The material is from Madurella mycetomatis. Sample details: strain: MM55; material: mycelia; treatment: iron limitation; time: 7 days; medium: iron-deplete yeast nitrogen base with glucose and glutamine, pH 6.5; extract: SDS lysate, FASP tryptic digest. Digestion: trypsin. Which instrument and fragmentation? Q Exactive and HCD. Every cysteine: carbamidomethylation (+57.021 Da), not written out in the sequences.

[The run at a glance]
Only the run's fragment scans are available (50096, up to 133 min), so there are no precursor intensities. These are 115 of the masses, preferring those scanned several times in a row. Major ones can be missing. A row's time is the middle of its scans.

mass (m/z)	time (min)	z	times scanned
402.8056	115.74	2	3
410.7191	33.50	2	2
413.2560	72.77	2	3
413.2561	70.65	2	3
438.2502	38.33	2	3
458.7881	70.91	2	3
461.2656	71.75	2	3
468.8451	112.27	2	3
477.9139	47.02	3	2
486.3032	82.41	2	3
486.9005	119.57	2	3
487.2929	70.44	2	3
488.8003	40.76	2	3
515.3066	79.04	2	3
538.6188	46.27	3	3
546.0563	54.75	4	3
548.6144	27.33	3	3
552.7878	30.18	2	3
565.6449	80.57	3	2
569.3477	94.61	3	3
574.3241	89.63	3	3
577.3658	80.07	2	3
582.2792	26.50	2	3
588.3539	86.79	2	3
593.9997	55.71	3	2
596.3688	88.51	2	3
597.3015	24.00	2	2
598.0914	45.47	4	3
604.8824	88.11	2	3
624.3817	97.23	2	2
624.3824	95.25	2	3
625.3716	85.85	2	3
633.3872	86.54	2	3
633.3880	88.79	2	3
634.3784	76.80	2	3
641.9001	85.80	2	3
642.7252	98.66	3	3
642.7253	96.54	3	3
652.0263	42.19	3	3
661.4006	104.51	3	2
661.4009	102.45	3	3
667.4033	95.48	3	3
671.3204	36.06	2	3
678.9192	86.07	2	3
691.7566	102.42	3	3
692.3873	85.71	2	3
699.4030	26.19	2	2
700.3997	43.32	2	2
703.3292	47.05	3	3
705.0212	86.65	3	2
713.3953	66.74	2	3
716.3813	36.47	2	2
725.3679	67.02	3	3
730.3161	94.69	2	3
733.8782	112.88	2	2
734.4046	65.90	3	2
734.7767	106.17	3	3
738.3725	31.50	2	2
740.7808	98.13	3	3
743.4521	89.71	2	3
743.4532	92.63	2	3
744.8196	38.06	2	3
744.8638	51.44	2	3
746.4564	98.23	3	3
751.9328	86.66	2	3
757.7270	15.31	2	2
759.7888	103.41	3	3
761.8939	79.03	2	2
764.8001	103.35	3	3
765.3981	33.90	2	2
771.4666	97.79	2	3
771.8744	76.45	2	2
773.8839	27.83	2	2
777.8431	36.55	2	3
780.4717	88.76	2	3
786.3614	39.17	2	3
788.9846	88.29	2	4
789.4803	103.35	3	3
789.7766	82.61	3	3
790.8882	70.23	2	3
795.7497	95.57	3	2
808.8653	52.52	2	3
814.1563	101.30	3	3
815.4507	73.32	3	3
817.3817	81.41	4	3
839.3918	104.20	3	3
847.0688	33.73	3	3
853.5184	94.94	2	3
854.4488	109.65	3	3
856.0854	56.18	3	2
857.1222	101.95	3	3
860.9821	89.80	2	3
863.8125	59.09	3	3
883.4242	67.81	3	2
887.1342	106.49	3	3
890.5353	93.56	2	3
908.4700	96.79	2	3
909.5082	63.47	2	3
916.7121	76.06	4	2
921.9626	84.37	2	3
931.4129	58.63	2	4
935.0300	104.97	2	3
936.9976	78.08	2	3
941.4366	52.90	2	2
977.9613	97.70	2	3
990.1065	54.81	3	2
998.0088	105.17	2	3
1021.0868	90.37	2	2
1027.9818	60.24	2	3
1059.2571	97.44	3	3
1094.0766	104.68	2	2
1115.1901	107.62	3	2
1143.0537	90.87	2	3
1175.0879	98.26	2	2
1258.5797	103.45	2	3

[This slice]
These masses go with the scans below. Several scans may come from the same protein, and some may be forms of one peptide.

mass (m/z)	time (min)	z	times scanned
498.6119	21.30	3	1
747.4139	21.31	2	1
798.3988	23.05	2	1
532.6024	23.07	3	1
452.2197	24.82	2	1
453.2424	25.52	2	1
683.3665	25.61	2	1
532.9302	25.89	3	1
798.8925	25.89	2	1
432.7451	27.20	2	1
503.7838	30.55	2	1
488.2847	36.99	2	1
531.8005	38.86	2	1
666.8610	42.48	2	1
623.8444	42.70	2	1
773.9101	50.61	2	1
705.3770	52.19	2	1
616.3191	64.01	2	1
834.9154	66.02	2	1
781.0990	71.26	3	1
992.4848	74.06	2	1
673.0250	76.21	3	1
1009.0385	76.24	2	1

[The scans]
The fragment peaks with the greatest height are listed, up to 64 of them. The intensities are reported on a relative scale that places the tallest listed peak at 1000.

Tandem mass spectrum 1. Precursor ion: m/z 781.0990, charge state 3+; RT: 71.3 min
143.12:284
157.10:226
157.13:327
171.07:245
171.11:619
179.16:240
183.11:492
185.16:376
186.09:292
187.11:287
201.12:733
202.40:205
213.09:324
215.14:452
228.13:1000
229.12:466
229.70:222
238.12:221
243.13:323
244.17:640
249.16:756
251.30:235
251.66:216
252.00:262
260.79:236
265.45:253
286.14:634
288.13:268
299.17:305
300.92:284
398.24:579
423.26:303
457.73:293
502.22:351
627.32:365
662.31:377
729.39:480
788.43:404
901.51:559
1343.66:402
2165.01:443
Likeliest peptide: GAVIGIDLGTTNSAVAIMEGKVPK
Estimated probability: 0.60
Protein: Iron-sulfur cluster biogenesis chaperone, mitochondrial (MMYC01_204400, A0A175WA11), if the peptide is right
Ion assignments:
ion	m/z
y(2)	244.17
y(7)	788.43
y(8)	901.51
b(3)	228.13
b(5)	398.24

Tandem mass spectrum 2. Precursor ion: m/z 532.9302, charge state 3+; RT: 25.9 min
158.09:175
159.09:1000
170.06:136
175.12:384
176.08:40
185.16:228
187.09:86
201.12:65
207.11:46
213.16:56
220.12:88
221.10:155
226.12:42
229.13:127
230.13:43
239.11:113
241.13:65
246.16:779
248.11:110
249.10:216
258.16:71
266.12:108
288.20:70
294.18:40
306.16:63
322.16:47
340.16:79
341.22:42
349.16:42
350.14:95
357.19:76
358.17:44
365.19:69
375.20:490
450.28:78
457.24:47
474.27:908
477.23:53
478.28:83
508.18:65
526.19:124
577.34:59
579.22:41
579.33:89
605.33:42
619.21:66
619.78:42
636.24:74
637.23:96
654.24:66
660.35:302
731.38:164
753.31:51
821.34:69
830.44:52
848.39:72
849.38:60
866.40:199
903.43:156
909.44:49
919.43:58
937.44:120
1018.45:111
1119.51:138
Likeliest peptide: IVQHTN[+0.9840]GDAWVEAR
Estimated probability: 0.99
Protein: Iron-sulfur cluster biogenesis chaperone, mitochondrial (MMYC01_204400, A0A175WA11)
Ion assignments:
ion	m/z
y(1)	175.12
y(2)	246.16
y(3)	375.20
y(4)	474.27
y(5)	660.35
y(6)	731.38
y(8)	903.43
y(9)	1018.45
y(10)	1119.51
b(2)	213.16
b(3)	341.22
b(4)	478.28
b(5)	579.33
b(8)	866.40
b(9)	937.44
y(1)-17	158.09
y(2)-17	229.13
y(3)-18	357.19
y(3)-17	358.17
y(4)-17	457.24
y(5)-17^2	322.16
y(11)-18^2	619.78
b(8)-18	848.39
b(9)-18	919.43
a(2)	185.16
a(4)	450.28
a(9)	909.44
HT-18 internal	221.10
HT internal	239.11
QH internal	266.12
VQH internal	365.19
imm W	159.09

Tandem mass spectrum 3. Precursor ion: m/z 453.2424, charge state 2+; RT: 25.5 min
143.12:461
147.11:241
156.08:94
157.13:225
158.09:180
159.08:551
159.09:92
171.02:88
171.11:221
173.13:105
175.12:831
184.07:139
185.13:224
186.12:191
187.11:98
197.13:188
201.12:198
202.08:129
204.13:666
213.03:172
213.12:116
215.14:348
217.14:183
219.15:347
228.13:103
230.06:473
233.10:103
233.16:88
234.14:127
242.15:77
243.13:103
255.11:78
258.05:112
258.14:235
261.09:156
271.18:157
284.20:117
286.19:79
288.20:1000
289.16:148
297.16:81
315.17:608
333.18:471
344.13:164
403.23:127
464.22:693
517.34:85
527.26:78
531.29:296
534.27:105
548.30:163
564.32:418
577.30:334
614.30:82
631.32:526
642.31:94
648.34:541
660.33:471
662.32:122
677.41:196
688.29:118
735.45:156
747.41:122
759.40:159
Likeliest peptide: SAVAIMEGK
Estimated probability: 0.99
Protein: Iron-sulfur cluster biogenesis chaperone, mitochondrial (MMYC01_204400, A0A175WA11)
Ion assignments:
ion	m/z
y(1)	147.11
y(2)	204.13
y(3)	333.18
y(4)	464.22
y(5)	577.30
y(6)	648.34
y(7)	747.41
b(2)	159.08
b(3)	258.14
y(2)-18	186.12
y(2)-17	187.11
y(3)-18	315.17
AVA internal	242.15
VAI internal	284.20

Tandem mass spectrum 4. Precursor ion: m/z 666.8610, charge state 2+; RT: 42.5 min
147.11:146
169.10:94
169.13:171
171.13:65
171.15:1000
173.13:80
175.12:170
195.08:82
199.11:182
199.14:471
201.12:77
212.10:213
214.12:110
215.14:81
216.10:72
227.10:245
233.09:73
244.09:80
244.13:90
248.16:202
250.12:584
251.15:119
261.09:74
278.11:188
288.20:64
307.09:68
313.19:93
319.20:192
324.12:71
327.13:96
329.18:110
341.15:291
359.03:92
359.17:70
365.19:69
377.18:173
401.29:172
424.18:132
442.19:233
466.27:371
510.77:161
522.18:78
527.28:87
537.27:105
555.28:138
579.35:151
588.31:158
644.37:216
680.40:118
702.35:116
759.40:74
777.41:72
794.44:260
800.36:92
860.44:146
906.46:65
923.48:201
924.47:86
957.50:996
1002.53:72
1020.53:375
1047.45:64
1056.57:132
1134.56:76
Likeliest peptide: VVNPENTLFATK
Estimated probability: 0.99
Protein: Iron-sulfur cluster biogenesis chaperone, mitochondrial (MMYC01_204400, A0A175WA11)
Ion assignments:
ion	m/z
y(1)	147.11
y(2)	248.16
y(3)	319.20
y(4)	466.27
y(5)	579.35
y(6)	680.40
y(7)	794.44
y(8)	923.48
y(9)	1020.53
y(9)^2	510.77
b(2)	199.14
b(3)	313.19
y(7)-17	777.41
y(8)-17	906.46
y(9)-18	1002.53
a(2)	171.15
NTL internal	329.18
NPE internal	341.15
PENT internal	442.19
PENTL internal	555.28
PENTLF internal	702.35

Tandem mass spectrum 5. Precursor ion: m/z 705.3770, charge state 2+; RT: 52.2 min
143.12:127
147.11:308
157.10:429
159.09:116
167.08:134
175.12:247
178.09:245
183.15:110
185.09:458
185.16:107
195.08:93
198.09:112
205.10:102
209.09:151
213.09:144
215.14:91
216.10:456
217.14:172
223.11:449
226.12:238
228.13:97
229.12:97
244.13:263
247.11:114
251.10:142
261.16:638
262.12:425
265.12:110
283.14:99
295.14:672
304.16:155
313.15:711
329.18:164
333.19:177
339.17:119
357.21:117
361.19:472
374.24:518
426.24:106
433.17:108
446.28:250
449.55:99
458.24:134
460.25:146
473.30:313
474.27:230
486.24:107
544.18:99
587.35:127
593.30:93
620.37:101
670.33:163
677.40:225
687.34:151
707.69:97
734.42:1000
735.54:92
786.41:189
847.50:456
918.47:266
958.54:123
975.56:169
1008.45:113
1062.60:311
Likeliest peptide: YSPSQIGGFVLNK
Estimated probability: 0.99
Protein: Iron-sulfur cluster biogenesis chaperone, mitochondrial (MMYC01_204400, A0A175WA11)
Ion assignments:
ion	m/z
y(1)	147.11
y(2)	261.16
y(3)	374.24
y(4)	473.30
y(5)	620.37
y(6)	677.40
y(7)	734.42
y(8)	847.50
y(9)	975.56
y(10)	1062.60
b(2)	251.10
y(2)-17	244.13
y(3)-17	357.21
y(9)-17	958.54
a(2)	223.11
IGG internal	228.13
GGF internal	262.12
PSQ-18 internal	295.14
GFV internal	304.16
PSQ internal	313.15
SQI internal	329.18
GGFV internal	361.19
PSQI internal	426.24
FVLN internal	474.27

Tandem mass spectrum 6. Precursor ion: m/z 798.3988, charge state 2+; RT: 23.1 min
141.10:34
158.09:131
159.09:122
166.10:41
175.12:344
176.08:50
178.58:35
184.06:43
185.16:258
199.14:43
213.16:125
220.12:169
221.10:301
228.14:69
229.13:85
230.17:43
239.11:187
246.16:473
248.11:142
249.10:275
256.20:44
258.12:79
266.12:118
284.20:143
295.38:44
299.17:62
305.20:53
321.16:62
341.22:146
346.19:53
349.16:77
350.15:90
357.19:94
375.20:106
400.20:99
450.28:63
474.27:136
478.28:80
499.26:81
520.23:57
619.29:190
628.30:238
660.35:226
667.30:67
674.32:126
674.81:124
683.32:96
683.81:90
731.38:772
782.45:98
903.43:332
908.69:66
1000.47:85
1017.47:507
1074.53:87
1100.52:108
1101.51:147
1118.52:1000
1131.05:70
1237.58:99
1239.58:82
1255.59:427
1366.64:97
Compared with scan 2, this peptide measures about 0.99 Da lighter. Recurring here: that scan's b(4), y(1), y(2), y(3), y(4), y(5), y(6) and y(8). Moved by the same mass: that scan's y(9) to 1017.47, y(10) to 1118.52.
Likeliest peptide: IVQHTNGDAWVEAR
Estimated probability: 0.99
Protein: Iron-sulfur cluster biogenesis chaperone, mitochondrial (MMYC01_204400, A0A175WA11)
Ion assignments:
ion	m/z
y(1)	175.12
y(2)	246.16
y(3)	375.20
y(4)	474.27
y(5)	660.35
y(6)	731.38
y(8)	903.43
y(9)	1017.47
y(10)	1118.52
y(11)	1255.59
y(11)^2	628.30
b(2)	213.16
b(3)	341.22
b(4)	478.28
y(1)-17	158.09
y(2)-17	229.13
y(3)-18	357.19
y(10)-18	1100.52
y(11)-18	1237.58
y(11)-18^2	619.29
y(12)-18^2	683.32
y(12)-17^2	683.81
a(2)	185.16
a(4)	450.28
HT-18 internal	221.10
VQ internal	228.14
HT internal	239.11
AW internal	258.12
QH internal	266.12
imm W	159.09

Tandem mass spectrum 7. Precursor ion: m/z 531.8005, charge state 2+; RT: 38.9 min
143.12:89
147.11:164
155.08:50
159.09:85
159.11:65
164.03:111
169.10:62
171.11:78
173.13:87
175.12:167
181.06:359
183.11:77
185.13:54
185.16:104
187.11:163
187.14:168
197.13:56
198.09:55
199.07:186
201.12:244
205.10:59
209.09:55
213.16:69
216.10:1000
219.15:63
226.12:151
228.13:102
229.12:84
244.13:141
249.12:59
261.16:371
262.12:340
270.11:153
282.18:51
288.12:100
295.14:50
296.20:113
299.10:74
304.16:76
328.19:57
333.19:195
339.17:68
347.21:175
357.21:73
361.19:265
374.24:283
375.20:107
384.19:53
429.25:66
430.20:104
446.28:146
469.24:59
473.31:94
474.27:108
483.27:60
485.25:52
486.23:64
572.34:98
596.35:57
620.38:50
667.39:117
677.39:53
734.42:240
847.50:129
Against scan 5, this peptide measures about 347.15 Da lighter. The peaks in common include scan 5's y(1), y(2), y(3), y(4), y(5), y(6), y(7) and y(8).
Likeliest peptide: SQIGGFVLNK
Estimated probability: 0.99
Protein: Iron-sulfur cluster biogenesis chaperone, mitochondrial (MMYC01_204400, A0A175WA11)
Ion assignments:
ion	m/z
y(1)	147.11
y(2)	261.16
y(3)	374.24
y(4)	473.31
y(5)	620.38
y(6)	677.39
y(7)	734.42
y(8)	847.50
b(2)	216.10
y(2)-17	244.13
y(3)-17	357.21
b(2)-18	198.09
b(2)-17	199.07
IGG internal	228.13
GGF internal	262.12
GFV internal	304.16
GGFV internal	361.19
IGGF internal	375.20
FVLN internal	474.27

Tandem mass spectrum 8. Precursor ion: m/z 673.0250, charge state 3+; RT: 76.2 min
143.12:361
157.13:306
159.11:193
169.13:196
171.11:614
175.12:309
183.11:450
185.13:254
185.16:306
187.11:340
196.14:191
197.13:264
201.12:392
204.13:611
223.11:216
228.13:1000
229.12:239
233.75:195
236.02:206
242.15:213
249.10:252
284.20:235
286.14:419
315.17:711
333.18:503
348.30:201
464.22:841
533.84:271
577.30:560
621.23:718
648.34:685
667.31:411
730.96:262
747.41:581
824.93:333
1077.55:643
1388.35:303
Compared with scan 3, this peptide measures about 1111.58 Da heavier. Recurring here: scan 3's y(2), y(3), y(4), y(5), y(6) and y(7).
Likeliest peptide: GAVIGIDLGTTNSAVAIMEGK
Estimated probability: 0.90
Protein: Iron-sulfur cluster biogenesis chaperone, mitochondrial (MMYC01_204400, A0A175WA11)
Ion assignments:
ion	m/z
y(2)	204.13
y(3)	333.18
y(4)	464.22
y(5)	577.30
y(6)	648.34
y(7)	747.41
b(3)	228.13
y(2)-17	187.11
y(3)-18	315.17
AVI internal	284.20
GID internal	286.14

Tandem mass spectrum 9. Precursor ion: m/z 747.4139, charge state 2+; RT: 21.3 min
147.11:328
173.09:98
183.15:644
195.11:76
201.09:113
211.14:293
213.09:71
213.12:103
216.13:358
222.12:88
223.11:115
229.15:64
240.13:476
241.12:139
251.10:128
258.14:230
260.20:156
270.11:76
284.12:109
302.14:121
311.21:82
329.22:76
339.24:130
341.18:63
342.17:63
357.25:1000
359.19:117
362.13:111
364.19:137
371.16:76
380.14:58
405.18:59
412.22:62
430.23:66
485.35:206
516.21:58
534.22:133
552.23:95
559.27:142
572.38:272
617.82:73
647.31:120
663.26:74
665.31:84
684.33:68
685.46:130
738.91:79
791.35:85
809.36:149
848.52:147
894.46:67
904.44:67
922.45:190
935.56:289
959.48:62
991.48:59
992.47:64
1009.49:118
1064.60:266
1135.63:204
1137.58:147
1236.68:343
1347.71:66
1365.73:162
Likeliest peptide: KETAESYLSKPIK
Estimated probability: 0.99
Protein: Iron-sulfur cluster biogenesis chaperone, mitochondrial (MMYC01_204400, A0A175WA11)
Ion assignments:
ion	m/z
y(1)	147.11
y(2)	260.20
y(3)	357.25
y(4)	485.35
y(5)	572.38
y(6)	685.46
y(7)	848.52
y(8)	935.56
y(9)	1064.60
y(10)	1135.63
y(11)	1236.68
y(12)	1365.73
b(2)	258.14
b(3)	359.19
b(4)	430.23
b(5)	559.27
b(7)	809.36
b(8)	922.45
b(9)	1009.49
b(10)	1137.58
b(11)^2	617.82
b(12)	1347.71
y(3)-18	339.24
b(2)-18	240.13
b(2)-17	241.12
b(3)-18	341.18
b(3)-17	342.17
b(4)-18	412.22
b(7)-18	791.35
b(8)-18	904.44
b(9)-18	991.48
a(8)	894.46
precursor-17^2	738.91
TA internal	173.09
PI-28 internal	183.15
AE internal	201.09
PI internal	211.14
SK internal	216.13
SY-28 internal	223.11
SY internal	251.10
ETA-18 internal	284.12
ETA internal	302.14
LSK-18 internal	311.21
LSK internal	329.22
ESY-18 internal	362.13
SYL internal	364.19
ESY internal	380.14

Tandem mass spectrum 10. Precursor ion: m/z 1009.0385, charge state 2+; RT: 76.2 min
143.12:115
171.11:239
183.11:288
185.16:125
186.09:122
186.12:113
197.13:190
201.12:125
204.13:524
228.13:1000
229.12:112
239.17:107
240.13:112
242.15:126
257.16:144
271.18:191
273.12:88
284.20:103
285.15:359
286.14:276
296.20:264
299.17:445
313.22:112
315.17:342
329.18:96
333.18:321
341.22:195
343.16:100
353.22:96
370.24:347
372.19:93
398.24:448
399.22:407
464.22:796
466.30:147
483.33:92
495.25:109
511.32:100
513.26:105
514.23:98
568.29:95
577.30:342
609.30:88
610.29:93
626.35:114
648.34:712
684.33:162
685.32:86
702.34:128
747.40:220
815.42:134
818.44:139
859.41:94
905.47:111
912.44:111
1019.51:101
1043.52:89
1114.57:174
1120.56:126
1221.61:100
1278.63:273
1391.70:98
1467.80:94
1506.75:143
Same neutral mass as scan 8, in a different charge state and at about the same time. The peaks in common include that scan's b(3), y(2), y(3), y(4), y(5), y(6) and y(7).
Likeliest peptide: GAVIGIDLGTTNSAVAIMEGK
Estimated probability: 0.99
Protein: Iron-sulfur cluster biogenesis chaperone, mitochondrial (MMYC01_204400, A0A175WA11)
Ion assignments:
ion	m/z
y(2)	204.13
y(3)	333.18
y(4)	464.22
y(5)	577.30
y(6)	648.34
y(7)	747.40
y(8)	818.44
y(9)	905.47
y(10)	1019.51
y(11)	1120.56
y(12)	1221.61
y(13)	1278.63
y(14)	1391.70
y(15)	1506.75
b(3)	228.13
b(4)	341.22
b(5)	398.24
b(6)	511.32
b(7)	626.35
y(2)-18	186.12
y(3)-18	315.17
a(4)	313.22
a(5)	370.24
a(6)	483.33
AV-28 internal	143.12
AV internal	171.11
ID-28 internal	201.12
ID internal	229.12
AVA internal	242.15
NSA internal	273.12
AVI internal	284.20
GID internal	286.14
SAVA internal	329.18
NSAV internal	372.19
IGID internal	399.22

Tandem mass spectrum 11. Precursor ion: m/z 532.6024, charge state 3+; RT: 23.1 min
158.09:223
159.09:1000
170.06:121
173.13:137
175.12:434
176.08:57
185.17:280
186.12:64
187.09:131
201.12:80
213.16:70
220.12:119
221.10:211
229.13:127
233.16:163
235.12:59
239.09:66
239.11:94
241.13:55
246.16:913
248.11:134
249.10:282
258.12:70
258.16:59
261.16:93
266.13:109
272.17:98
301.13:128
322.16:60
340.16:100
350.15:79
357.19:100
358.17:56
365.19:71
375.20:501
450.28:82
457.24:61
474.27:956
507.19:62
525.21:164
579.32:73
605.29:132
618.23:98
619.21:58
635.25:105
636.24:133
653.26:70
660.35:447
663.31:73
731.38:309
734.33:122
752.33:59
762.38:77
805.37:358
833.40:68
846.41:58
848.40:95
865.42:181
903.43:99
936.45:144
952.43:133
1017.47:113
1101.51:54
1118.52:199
The same neutral mass as scan 6, in a different charge state and at about the same time. Recurring here: scan 6's y(2), y(3), y(4), y(5), y(6), y(8), y(9) and y(10).
Likeliest peptide: IVQHTNGDAWVEAR
Estimated probability: 0.99
Protein: Iron-sulfur cluster biogenesis chaperone, mitochondrial (MMYC01_204400, A0A175WA11)
Ion assignments:
ion	m/z
y(1)	175.12
y(2)	246.16
y(3)	375.20
y(4)	474.27
y(5)	660.35
y(6)	731.38
y(7)	846.41
y(8)	903.43
y(9)	1017.47
y(10)	1118.52
b(2)	213.16
b(5)	579.32
b(8)	865.42
b(9)	936.45
y(1)-17	158.09
y(2)-17	229.13
y(3)-18	357.19
y(3)-17	358.17
y(4)-17	457.24
y(5)-17^2	322.16
a(2)	185.17
HT-18 internal	221.10
HT internal	239.11
AW internal	258.12
QH internal	266.13
VQH internal	365.19
imm W	159.09

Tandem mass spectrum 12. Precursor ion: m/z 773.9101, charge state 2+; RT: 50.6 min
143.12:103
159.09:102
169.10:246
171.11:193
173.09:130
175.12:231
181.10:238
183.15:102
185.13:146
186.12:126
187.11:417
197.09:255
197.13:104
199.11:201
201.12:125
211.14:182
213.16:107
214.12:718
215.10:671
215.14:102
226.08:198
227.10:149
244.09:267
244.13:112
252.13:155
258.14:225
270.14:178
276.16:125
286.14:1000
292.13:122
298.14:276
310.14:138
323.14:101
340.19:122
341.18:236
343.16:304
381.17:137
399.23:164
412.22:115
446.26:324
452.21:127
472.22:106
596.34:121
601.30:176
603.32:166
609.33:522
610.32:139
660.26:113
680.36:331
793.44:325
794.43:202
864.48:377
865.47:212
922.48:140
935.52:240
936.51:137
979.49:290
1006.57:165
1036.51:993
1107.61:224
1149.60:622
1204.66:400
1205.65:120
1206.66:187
Likeliest peptide: VNEPTAAALAYGLEK
Estimated probability: 0.99
Protein: Iron-sulfur cluster biogenesis chaperone, mitochondrial (MMYC01_204400, A0A175WA11)
Ion assignments:
ion	m/z
y(2)	276.16
y(4)	446.26
y(5)	609.33
y(6)	680.36
y(7)	793.44
y(8)	864.48
y(9)	935.52
y(11)	1107.61
y(12)	1204.66
b(2)	214.12
b(3)	343.16
y(2)-18	258.14
b(2)-17	197.09
a(2)	186.12
TAA internal	244.13
PTA-18 internal	252.13
PTA internal	270.14
AYG internal	292.13
PTAA internal	341.18
PTAAA internal	412.22

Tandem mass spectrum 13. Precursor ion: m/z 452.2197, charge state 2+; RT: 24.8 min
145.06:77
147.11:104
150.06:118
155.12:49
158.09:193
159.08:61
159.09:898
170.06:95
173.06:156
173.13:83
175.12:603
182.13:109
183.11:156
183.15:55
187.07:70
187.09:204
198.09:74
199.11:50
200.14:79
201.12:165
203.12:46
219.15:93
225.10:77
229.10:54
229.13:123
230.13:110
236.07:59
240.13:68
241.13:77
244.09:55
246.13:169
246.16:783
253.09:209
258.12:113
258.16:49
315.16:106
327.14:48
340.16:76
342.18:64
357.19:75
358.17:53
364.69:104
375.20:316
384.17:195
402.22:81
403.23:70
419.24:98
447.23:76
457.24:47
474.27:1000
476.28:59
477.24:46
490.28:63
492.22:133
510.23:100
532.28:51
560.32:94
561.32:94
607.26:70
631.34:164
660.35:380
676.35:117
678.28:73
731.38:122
Relative to scan 6, the neutral mass is about 692.36 Da lighter. The peaks in common include that scan's y(1), y(2), y(3), y(4), y(5) and y(6).
Likeliest peptide: GDAWVEAR
Estimated probability: 0.99
Protein: Iron-sulfur cluster biogenesis chaperone, mitochondrial (MMYC01_204400, A0A175WA11)
Ion assignments:
ion	m/z
y(1)	175.12
y(2)	246.16
y(3)	375.20
y(4)	474.27
y(5)	660.35
y(6)	731.38
b(2)	173.06
b(3)	244.09
y(1)-17	158.09
y(2)-17	229.13
y(3)-18	357.19
y(3)-17	358.17
y(4)-17	457.24
a(2)	145.06
DA-28 internal	159.08
DA internal	187.07
AW-28 internal	230.13
AW internal	258.12
imm W	159.09

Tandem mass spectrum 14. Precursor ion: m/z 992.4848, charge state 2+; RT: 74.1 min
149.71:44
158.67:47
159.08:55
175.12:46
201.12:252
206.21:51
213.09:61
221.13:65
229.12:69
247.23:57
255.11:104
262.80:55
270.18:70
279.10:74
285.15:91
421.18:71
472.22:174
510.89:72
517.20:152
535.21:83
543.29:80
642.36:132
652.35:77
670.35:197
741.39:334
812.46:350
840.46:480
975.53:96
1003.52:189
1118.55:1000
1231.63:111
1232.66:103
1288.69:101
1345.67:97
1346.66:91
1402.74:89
Likeliest peptide: EADRVVAVYDLGGGTFDIS
Estimated probability: 0.90
Protein: Iron-sulfur cluster biogenesis chaperone, mitochondrial (MMYC01_204400, A0A175WA11)
Ion assignments:
ion	m/z
b(4)	472.22
b(6)	670.35
b(7)	741.39
b(8)	840.46
b(9)	1003.52
b(10)	1118.55
b(11)	1231.63
b(13)	1345.67
y(2)-18	201.12
a(6)	642.36
a(8)	812.46
a(9)	975.53
GT internal	159.08
DL internal	229.12
VVA internal	270.18
YD internal	279.10
LGGG internal	285.15
GTFD internal	421.18

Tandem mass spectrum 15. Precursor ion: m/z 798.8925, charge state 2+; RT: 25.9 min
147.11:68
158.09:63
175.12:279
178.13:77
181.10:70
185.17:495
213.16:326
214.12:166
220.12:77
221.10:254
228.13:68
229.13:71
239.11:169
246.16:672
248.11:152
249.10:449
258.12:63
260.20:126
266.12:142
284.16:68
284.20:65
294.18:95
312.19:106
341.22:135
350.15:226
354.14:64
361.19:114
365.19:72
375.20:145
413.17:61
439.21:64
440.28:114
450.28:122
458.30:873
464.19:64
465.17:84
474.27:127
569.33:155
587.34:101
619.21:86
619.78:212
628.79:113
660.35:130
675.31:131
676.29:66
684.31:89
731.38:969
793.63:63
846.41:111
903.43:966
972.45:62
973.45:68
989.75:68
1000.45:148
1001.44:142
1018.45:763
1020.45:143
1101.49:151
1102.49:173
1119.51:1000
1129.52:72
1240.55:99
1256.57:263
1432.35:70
Same neutral mass as scan 2, at another charge and at about the same time. Shared peaks include scan 2's y(2), y(3), y(4), y(5), y(6), y(8), y(9) and y(10).
Likeliest peptide: IVQHTN[+0.9840]GDAWVEAR
Estimated probability: 0.99
Protein: Iron-sulfur cluster biogenesis chaperone, mitochondrial (MMYC01_204400, A0A175WA11)
Ion assignments:
ion	m/z
y(1)	175.12
y(2)	246.16
y(3)	375.20
y(4)	474.27
y(5)	660.35
y(6)	731.38
y(7)	846.41
y(8)	903.43
y(9)	1018.45
y(10)	1119.51
y(11)	1256.57
y(11)^2	628.79
b(2)	213.16
b(3)	341.22
y(1)-17	158.09
y(2)-17	229.13
y(9)-18	1000.45
y(9)-17	1001.44
y(10)-18	1101.49
y(10)-17	1102.49
y(11)-18^2	619.78
a(2)	185.17
HT-18 internal	221.10
VQ internal	228.13
HT internal	239.11
AW internal	258.12
QH internal	266.12
HTN[+0.9840] internal	354.14
VQH internal	365.19

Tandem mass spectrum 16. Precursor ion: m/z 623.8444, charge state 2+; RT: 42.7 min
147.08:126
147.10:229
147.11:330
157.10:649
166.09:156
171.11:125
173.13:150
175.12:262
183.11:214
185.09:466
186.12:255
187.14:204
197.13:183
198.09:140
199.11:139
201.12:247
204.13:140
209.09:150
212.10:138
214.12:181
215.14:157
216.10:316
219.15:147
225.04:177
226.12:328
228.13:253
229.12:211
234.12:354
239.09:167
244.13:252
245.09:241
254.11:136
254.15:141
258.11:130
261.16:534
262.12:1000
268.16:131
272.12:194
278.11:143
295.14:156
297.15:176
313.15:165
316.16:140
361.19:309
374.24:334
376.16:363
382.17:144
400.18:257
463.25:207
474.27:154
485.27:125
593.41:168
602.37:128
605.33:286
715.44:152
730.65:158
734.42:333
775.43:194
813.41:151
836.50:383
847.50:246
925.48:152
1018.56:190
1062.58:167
Relative to scan 5, the neutral mass is about 163.07 Da lighter. Recurring here: scan 5's y(1), y(2), y(3), y(7) and y(8).
Likeliest peptide: SPSQIGGFVLNK
Estimated probability: 0.99
Protein: Iron-sulfur cluster biogenesis chaperone, mitochondrial (MMYC01_204400, A0A175WA11)
Ion assignments:
ion	m/z
y(1)	147.11
y(2)	261.16
y(3)	374.24
y(7)	734.42
y(8)	847.50
b(2)	185.09
b(3)	272.12
b(4)	400.18
b(3)-18	254.11
b(4)-18	382.17
a(2)	157.10
a(3)	244.13
IGG internal	228.13
GGF internal	262.12
PSQ-18 internal	295.14
PSQ internal	313.15
GGFV internal	361.19
FVLN internal	474.27

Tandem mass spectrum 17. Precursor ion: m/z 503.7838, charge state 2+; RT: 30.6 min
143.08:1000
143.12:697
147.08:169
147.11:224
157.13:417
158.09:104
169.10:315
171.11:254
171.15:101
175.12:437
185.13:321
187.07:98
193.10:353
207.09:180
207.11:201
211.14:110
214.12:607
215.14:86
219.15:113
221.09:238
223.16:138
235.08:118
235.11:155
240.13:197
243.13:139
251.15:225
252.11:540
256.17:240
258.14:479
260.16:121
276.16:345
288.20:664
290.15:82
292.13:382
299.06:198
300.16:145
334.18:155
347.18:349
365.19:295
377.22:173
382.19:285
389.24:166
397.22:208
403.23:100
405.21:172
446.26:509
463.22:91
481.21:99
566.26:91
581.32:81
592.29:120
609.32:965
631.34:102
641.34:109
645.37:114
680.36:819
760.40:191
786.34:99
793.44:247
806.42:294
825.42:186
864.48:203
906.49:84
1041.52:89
Relative to scan 12, the neutral mass is about 540.25 Da lighter. The peaks in common include scan 12's y(2), y(4), y(5), y(6), y(7) and y(8).
Likeliest peptide: AAALAYGLEK
Estimated probability: 0.99
Protein: Iron-sulfur cluster biogenesis chaperone, mitochondrial (MMYC01_204400, A0A175WA11)
Ion assignments:
ion	m/z
y(1)	147.11
y(2)	276.16
y(3)	389.24
y(4)	446.26
y(5)	609.32
y(6)	680.36
y(7)	793.44
y(8)	864.48
b(2)	143.08
b(3)	214.12
y(2)-18	258.14
AAL internal	256.17
AYG internal	292.13
GLE internal	300.16
YGL internal	334.18
LAYG internal	405.21
YGLE internal	463.22

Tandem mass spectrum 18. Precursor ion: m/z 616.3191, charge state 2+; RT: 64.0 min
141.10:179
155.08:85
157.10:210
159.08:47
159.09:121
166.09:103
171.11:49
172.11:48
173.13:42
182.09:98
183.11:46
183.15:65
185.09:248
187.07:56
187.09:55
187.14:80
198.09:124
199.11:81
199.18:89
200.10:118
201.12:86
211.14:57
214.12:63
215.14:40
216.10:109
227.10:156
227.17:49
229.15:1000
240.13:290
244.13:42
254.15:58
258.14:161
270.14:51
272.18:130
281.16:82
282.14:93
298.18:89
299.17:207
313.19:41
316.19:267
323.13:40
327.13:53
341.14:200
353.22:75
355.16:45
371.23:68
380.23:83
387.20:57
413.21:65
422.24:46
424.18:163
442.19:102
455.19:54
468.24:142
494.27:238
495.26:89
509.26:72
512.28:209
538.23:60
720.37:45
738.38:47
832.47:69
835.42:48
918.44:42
Likeliest peptide: QAVVNPENTLF
Estimated probability: 0.99
Protein: Iron-sulfur cluster biogenesis chaperone, mitochondrial (MMYC01_204400, A0A175WA11)
Ion assignments:
ion	m/z
y(1)	166.09
b(2)	200.10
b(3)	299.17
b(5)	512.28
b(7)	738.38
b(2)-18	182.09
b(3)-18	281.16
b(3)-17	282.14
b(4)-18	380.23
b(5)-18	494.27
b(5)-17	495.26
a(2)	172.11
VVN internal	313.19
NPE-18 internal	323.13
NPE internal	341.14
PENT internal	442.19
NPEN internal	455.19

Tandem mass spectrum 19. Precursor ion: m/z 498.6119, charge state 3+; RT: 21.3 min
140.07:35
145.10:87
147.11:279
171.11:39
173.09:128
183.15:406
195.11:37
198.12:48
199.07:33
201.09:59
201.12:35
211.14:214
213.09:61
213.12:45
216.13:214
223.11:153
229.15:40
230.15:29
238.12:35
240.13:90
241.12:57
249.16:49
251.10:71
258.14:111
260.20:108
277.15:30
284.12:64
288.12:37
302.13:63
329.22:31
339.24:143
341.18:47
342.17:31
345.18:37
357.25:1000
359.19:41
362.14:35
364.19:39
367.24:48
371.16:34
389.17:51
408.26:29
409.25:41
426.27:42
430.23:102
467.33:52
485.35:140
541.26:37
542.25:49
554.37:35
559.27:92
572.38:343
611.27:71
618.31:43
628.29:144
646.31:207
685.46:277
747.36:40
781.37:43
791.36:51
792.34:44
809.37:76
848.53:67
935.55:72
The same neutral mass as scan 9, at another charge and at about the same time. Recurring here: scan 9's y(1), y(2), y(3), y(4), y(5), y(6), y(7) and y(8).
Likeliest peptide: KETAESYLSKPIK
Estimated probability: 0.99
Protein: Iron-sulfur cluster biogenesis chaperone, mitochondrial (MMYC01_204400, A0A175WA11)
Ion assignments:
ion	m/z
y(1)	147.11
y(2)	260.20
y(3)	357.25
y(4)	485.35
y(5)	572.38
y(6)	685.46
y(7)	848.53
y(8)	935.55
b(2)	258.14
b(3)	359.19
b(4)	430.23
b(5)	559.27
b(6)	646.31
b(7)	809.37
y(3)-18	339.24
y(4)-18	467.33
y(5)-18	554.37
b(2)-18	240.13
b(2)-17	241.12
b(3)-18	341.18
b(3)-17	342.17
b(5)-18	541.26
b(5)-17	542.25
b(6)-18	628.29
b(7)-18	791.36
b(7)-17	792.34
a(2)	230.15
a(6)	618.31
a(7)	781.37
TA-28 internal	145.10
TA internal	173.09
PI-28 internal	183.15
SK-18 internal	198.12
AE internal	201.09
LS internal	201.12
PI internal	211.14
SK internal	216.13
SY-28 internal	223.11
YL-28 internal	249.16
SY internal	251.10
YL internal	277.15
ETA-18 internal	284.12
AES internal	288.12
ETA internal	302.13
LSK internal	329.22
SYL internal	364.19
TAES internal	389.17
LSKP internal	426.27

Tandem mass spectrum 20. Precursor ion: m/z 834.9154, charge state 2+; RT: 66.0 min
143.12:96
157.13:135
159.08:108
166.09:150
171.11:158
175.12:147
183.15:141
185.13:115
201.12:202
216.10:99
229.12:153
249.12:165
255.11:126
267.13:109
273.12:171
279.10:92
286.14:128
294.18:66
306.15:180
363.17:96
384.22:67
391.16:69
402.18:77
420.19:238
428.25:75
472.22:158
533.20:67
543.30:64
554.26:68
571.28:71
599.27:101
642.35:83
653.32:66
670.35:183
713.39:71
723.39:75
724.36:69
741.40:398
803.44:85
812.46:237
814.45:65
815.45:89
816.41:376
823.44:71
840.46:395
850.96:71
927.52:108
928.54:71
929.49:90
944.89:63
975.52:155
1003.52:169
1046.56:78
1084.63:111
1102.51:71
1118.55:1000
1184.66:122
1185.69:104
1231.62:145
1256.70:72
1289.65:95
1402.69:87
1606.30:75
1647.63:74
Compared with scan 14, this peptide measures about 315.14 Da lighter. The peaks in common include scan 14's b(4), b(6), b(8), b(9), b(10) and b(11).
Likeliest peptide: EADRVVAVYDLGGGTF
Estimated probability: 0.99
Protein: Iron-sulfur cluster biogenesis chaperone, mitochondrial (MMYC01_204400, A0A175WA11)
Ion assignments:
ion	m/z
y(1)	166.09
y(2)	267.13
b(4)	472.22
b(5)	571.28
b(6)	670.35
b(8)	840.46
b(9)	1003.52
b(10)	1118.55
b(11)	1231.62
b(14)	1402.69
y(2)-18	249.12
y(3)-18	306.15
y(4)-18	363.17
y(5)-18	420.19
b(5)-17	554.26
b(6)-17	653.32
b(7)-18	723.39
b(7)-17	724.36
a(6)	642.35
a(8)	812.46
a(9)	975.52
VA-28 internal	143.12
GT internal	159.08
VA internal	171.11
DL-28 internal	201.12
GGT internal	216.10
DL internal	229.12
GGGT internal	273.12
YD internal	279.10
DLG internal	286.14

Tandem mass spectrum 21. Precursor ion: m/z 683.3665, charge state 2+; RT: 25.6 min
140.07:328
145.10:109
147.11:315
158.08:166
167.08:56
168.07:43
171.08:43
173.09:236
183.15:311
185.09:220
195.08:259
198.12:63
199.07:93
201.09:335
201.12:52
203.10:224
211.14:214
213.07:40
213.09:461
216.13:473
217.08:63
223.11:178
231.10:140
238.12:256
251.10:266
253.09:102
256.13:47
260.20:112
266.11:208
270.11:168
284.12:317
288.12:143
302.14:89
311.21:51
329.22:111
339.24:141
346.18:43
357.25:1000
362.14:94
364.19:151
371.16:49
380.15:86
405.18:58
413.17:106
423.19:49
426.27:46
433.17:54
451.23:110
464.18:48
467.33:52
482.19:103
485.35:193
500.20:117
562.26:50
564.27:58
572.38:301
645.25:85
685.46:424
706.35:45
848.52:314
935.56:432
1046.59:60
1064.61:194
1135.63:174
Relative to scan 9, this peptide measures about 128.09 Da lighter. Recurring here: scan 9's y(3), y(4), y(5), y(6), y(7), y(8), y(9) and y(10). Shifted by that mass: that scan's b(3) to 231.10 (b(2) here), b(4) to 302.14 (b(3) here).
Likeliest peptide: ETAESYLSKPIK
Estimated probability: 0.99
Protein: Iron-sulfur cluster biogenesis chaperone, mitochondrial (MMYC01_204400, A0A175WA11)
Ion assignments:
ion	m/z
y(1)	147.11
y(2)	260.20
y(3)	357.25
y(4)	485.35
y(5)	572.38
y(6)	685.46
y(7)	848.52
y(8)	935.56
y(9)	1064.61
y(10)	1135.63
b(2)	231.10
b(3)	302.14
y(3)-18	339.24
y(9)-18	1046.59
b(2)-18	213.09
b(3)-18	284.12
b(4)-18	413.17
b(5)-18	500.20
a(2)	203.10
TA-28 internal	145.10
TA internal	173.09
PI-28 internal	183.15
SK-18 internal	198.12
ES-18 internal	199.07
AE internal	201.09
LS internal	201.12
PI internal	211.14
SK internal	216.13
ES internal	217.08
SY-28 internal	223.11
SY internal	251.10
AES-18 internal	270.11
AES internal	288.12
LSK-18 internal	311.21
LSK internal	329.22
SYL-18 internal	346.18
ESY-18 internal	362.14
SYL internal	364.19
ESY internal	380.15
LSKP internal	426.27

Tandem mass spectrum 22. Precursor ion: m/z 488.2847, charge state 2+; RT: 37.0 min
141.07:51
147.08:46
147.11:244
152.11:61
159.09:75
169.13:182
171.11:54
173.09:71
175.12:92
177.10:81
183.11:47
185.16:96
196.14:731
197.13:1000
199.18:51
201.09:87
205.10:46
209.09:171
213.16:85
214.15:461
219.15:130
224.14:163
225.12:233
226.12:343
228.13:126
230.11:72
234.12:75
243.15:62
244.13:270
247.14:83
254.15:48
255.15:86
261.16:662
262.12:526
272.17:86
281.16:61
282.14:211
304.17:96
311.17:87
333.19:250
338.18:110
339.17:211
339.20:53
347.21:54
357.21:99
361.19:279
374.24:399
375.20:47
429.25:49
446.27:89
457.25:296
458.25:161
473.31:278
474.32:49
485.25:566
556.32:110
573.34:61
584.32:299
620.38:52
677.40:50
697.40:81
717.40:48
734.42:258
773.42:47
Relative to scan 7, this peptide measures about 87.03 Da lighter. Shared peaks include scan 7's y(1), y(2), y(3), y(4), y(5), y(6) and y(7).
Likeliest peptide: QIGGFVLNK
Estimated probability: 0.99
Protein: Iron-sulfur cluster biogenesis chaperone, mitochondrial (MMYC01_204400, A0A175WA11)
Ion assignments:
ion	m/z
y(1)	147.11
y(2)	261.16
y(3)	374.24
y(4)	473.31
y(5)	620.38
y(6)	677.40
y(6)^2	339.20
y(7)	734.42
y(2)-18	243.15
y(2)-17	244.13
y(3)-17	357.21
y(7)-17	717.40
b(2)-18	224.14
b(2)-17	225.12
b(3)-18	281.16
b(3)-17	282.14
b(4)-18	338.18
b(4)-17	339.17
b(5)-18	485.25
b(6)-18	584.32
b(7)-18	697.40
a(2)	214.15
IG internal	171.11
GF-28 internal	177.10
VL-28 internal	185.16
GF internal	205.10
VL internal	213.16
FV-28 internal	219.15
LN internal	228.13
FV internal	247.14
GGF internal	262.12
GFV internal	304.17
GGFV internal	361.19
IGGF internal	375.20

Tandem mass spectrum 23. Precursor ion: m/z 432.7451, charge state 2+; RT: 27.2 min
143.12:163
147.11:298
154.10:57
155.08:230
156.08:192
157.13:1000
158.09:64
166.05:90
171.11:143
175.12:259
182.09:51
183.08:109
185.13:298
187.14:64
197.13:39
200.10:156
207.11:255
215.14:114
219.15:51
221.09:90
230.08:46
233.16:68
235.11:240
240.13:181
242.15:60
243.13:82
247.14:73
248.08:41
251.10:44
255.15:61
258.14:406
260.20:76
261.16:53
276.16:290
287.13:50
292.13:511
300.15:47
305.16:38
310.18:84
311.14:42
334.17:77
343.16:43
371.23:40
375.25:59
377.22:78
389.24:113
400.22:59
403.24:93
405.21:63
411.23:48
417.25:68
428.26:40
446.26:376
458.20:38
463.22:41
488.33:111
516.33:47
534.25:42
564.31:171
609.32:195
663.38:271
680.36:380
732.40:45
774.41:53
Relative to scan 17, the neutral mass is about 142.08 Da lighter. Shared peaks include scan 17's y(1), y(2), y(3), y(4), y(5) and y(6).
Likeliest peptide: ALAYGLEK
Estimated probability: 0.99
Protein: Iron-sulfur cluster biogenesis chaperone, mitochondrial (MMYC01_204400, A0A175WA11)
Ion assignments:
ion	m/z
y(1)	147.11
y(2)	276.16
y(3)	389.24
y(4)	446.26
y(5)	609.32
y(5)^2	305.16
y(6)	680.36
b(2)	185.13
y(2)-18	258.14
y(3)-18	371.23
a(2)	157.13
AYG internal	292.13
GLE internal	300.15
YGL internal	334.17
LAYG internal	405.21
YGLE internal	463.22

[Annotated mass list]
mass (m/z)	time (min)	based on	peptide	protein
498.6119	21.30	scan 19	KETAESYLSKPIK	Iron-sulfur cluster biogenesis chaperone, mitochondrial (A0A175WA11)
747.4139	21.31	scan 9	KETAESYLSKPIK	Iron-sulfur cluster biogenesis chaperone, mitochondrial (A0A175WA11)
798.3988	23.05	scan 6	IVQHTNGDAWVEAR	Iron-sulfur cluster biogenesis chaperone, mitochondrial (A0A175WA11)
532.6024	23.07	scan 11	IVQHTNGDAWVEAR	Iron-sulfur cluster biogenesis chaperone, mitochondrial (A0A175WA11)
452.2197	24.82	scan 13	GDAWVEAR	Iron-sulfur cluster biogenesis chaperone, mitochondrial (A0A175WA11)
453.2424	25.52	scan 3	SAVAIMEGK	Iron-sulfur cluster biogenesis chaperone, mitochondrial (A0A175WA11)
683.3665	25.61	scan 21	ETAESYLSKPIK	Iron-sulfur cluster biogenesis chaperone, mitochondrial (A0A175WA11)
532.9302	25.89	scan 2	IVQHTN[+0.9840]GDAWVEAR	Iron-sulfur cluster biogenesis chaperone, mitochondrial (A0A175WA11)
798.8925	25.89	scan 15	IVQHTN[+0.9840]GDAWVEAR	Iron-sulfur cluster biogenesis chaperone, mitochondrial (A0A175WA11)
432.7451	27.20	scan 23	ALAYGLEK	Iron-sulfur cluster biogenesis chaperone, mitochondrial (A0A175WA11)
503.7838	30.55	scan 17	AAALAYGLEK	Iron-sulfur cluster biogenesis chaperone, mitochondrial (A0A175WA11)
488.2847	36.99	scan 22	QIGGFVLNK	Iron-sulfur cluster biogenesis chaperone, mitochondrial (A0A175WA11)
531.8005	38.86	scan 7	SQIGGFVLNK	Iron-sulfur cluster biogenesis chaperone, mitochondrial (A0A175WA11)
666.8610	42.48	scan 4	VVNPENTLFATK	Iron-sulfur cluster biogenesis chaperone, mitochondrial (A0A175WA11)
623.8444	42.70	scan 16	SPSQIGGFVLNK	Iron-sulfur cluster biogenesis chaperone, mitochondrial (A0A175WA11)
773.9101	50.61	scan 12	VNEPTAAALAYGLEK	Iron-sulfur cluster biogenesis chaperone, mitochondrial (A0A175WA11)
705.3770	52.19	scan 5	YSPSQIGGFVLNK	Iron-sulfur cluster biogenesis chaperone, mitochondrial (A0A175WA11)
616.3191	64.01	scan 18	QAVVNPENTLF	Iron-sulfur cluster biogenesis chaperone, mitochondrial (A0A175WA11)
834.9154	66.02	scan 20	EADRVVAVYDLGGGTF	Iron-sulfur cluster biogenesis chaperone, mitochondrial (A0A175WA11)
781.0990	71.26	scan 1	GAVIGIDLGTTNSAVAIMEGKVPK (uncertain)	Iron-sulfur cluster biogenesis chaperone, mitochondrial (A0A175WA11), if the peptide is right
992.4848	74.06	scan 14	EADRVVAVYDLGGGTFDIS	Iron-sulfur cluster biogenesis chaperone, mitochondrial (A0A175WA11)
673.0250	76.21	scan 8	GAVIGIDLGTTNSAVAIMEGK	Iron-sulfur cluster biogenesis chaperone, mitochondrial (A0A175WA11)
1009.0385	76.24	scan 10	GAVIGIDLGTTNSAVAIMEGK	Iron-sulfur cluster biogenesis chaperone, mitochondrial (A0A175WA11)

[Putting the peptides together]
- Scans 2, 3, 4, 5, 6, 7, 8, 9, 10, 11, 12, 13, 14, 15, 16, 17, 18, 19, 20, 21, 22 and 23: 17 peptides of Iron-sulfur cluster biogenesis chaperone, mitochondrial (MMYC01_204400, A0A175WA11). These scans cover residues 44-64, 99-112, 135-148, 152-164, 166-178 and 211-244 of its 670 residues. Scan 1 may belong here too.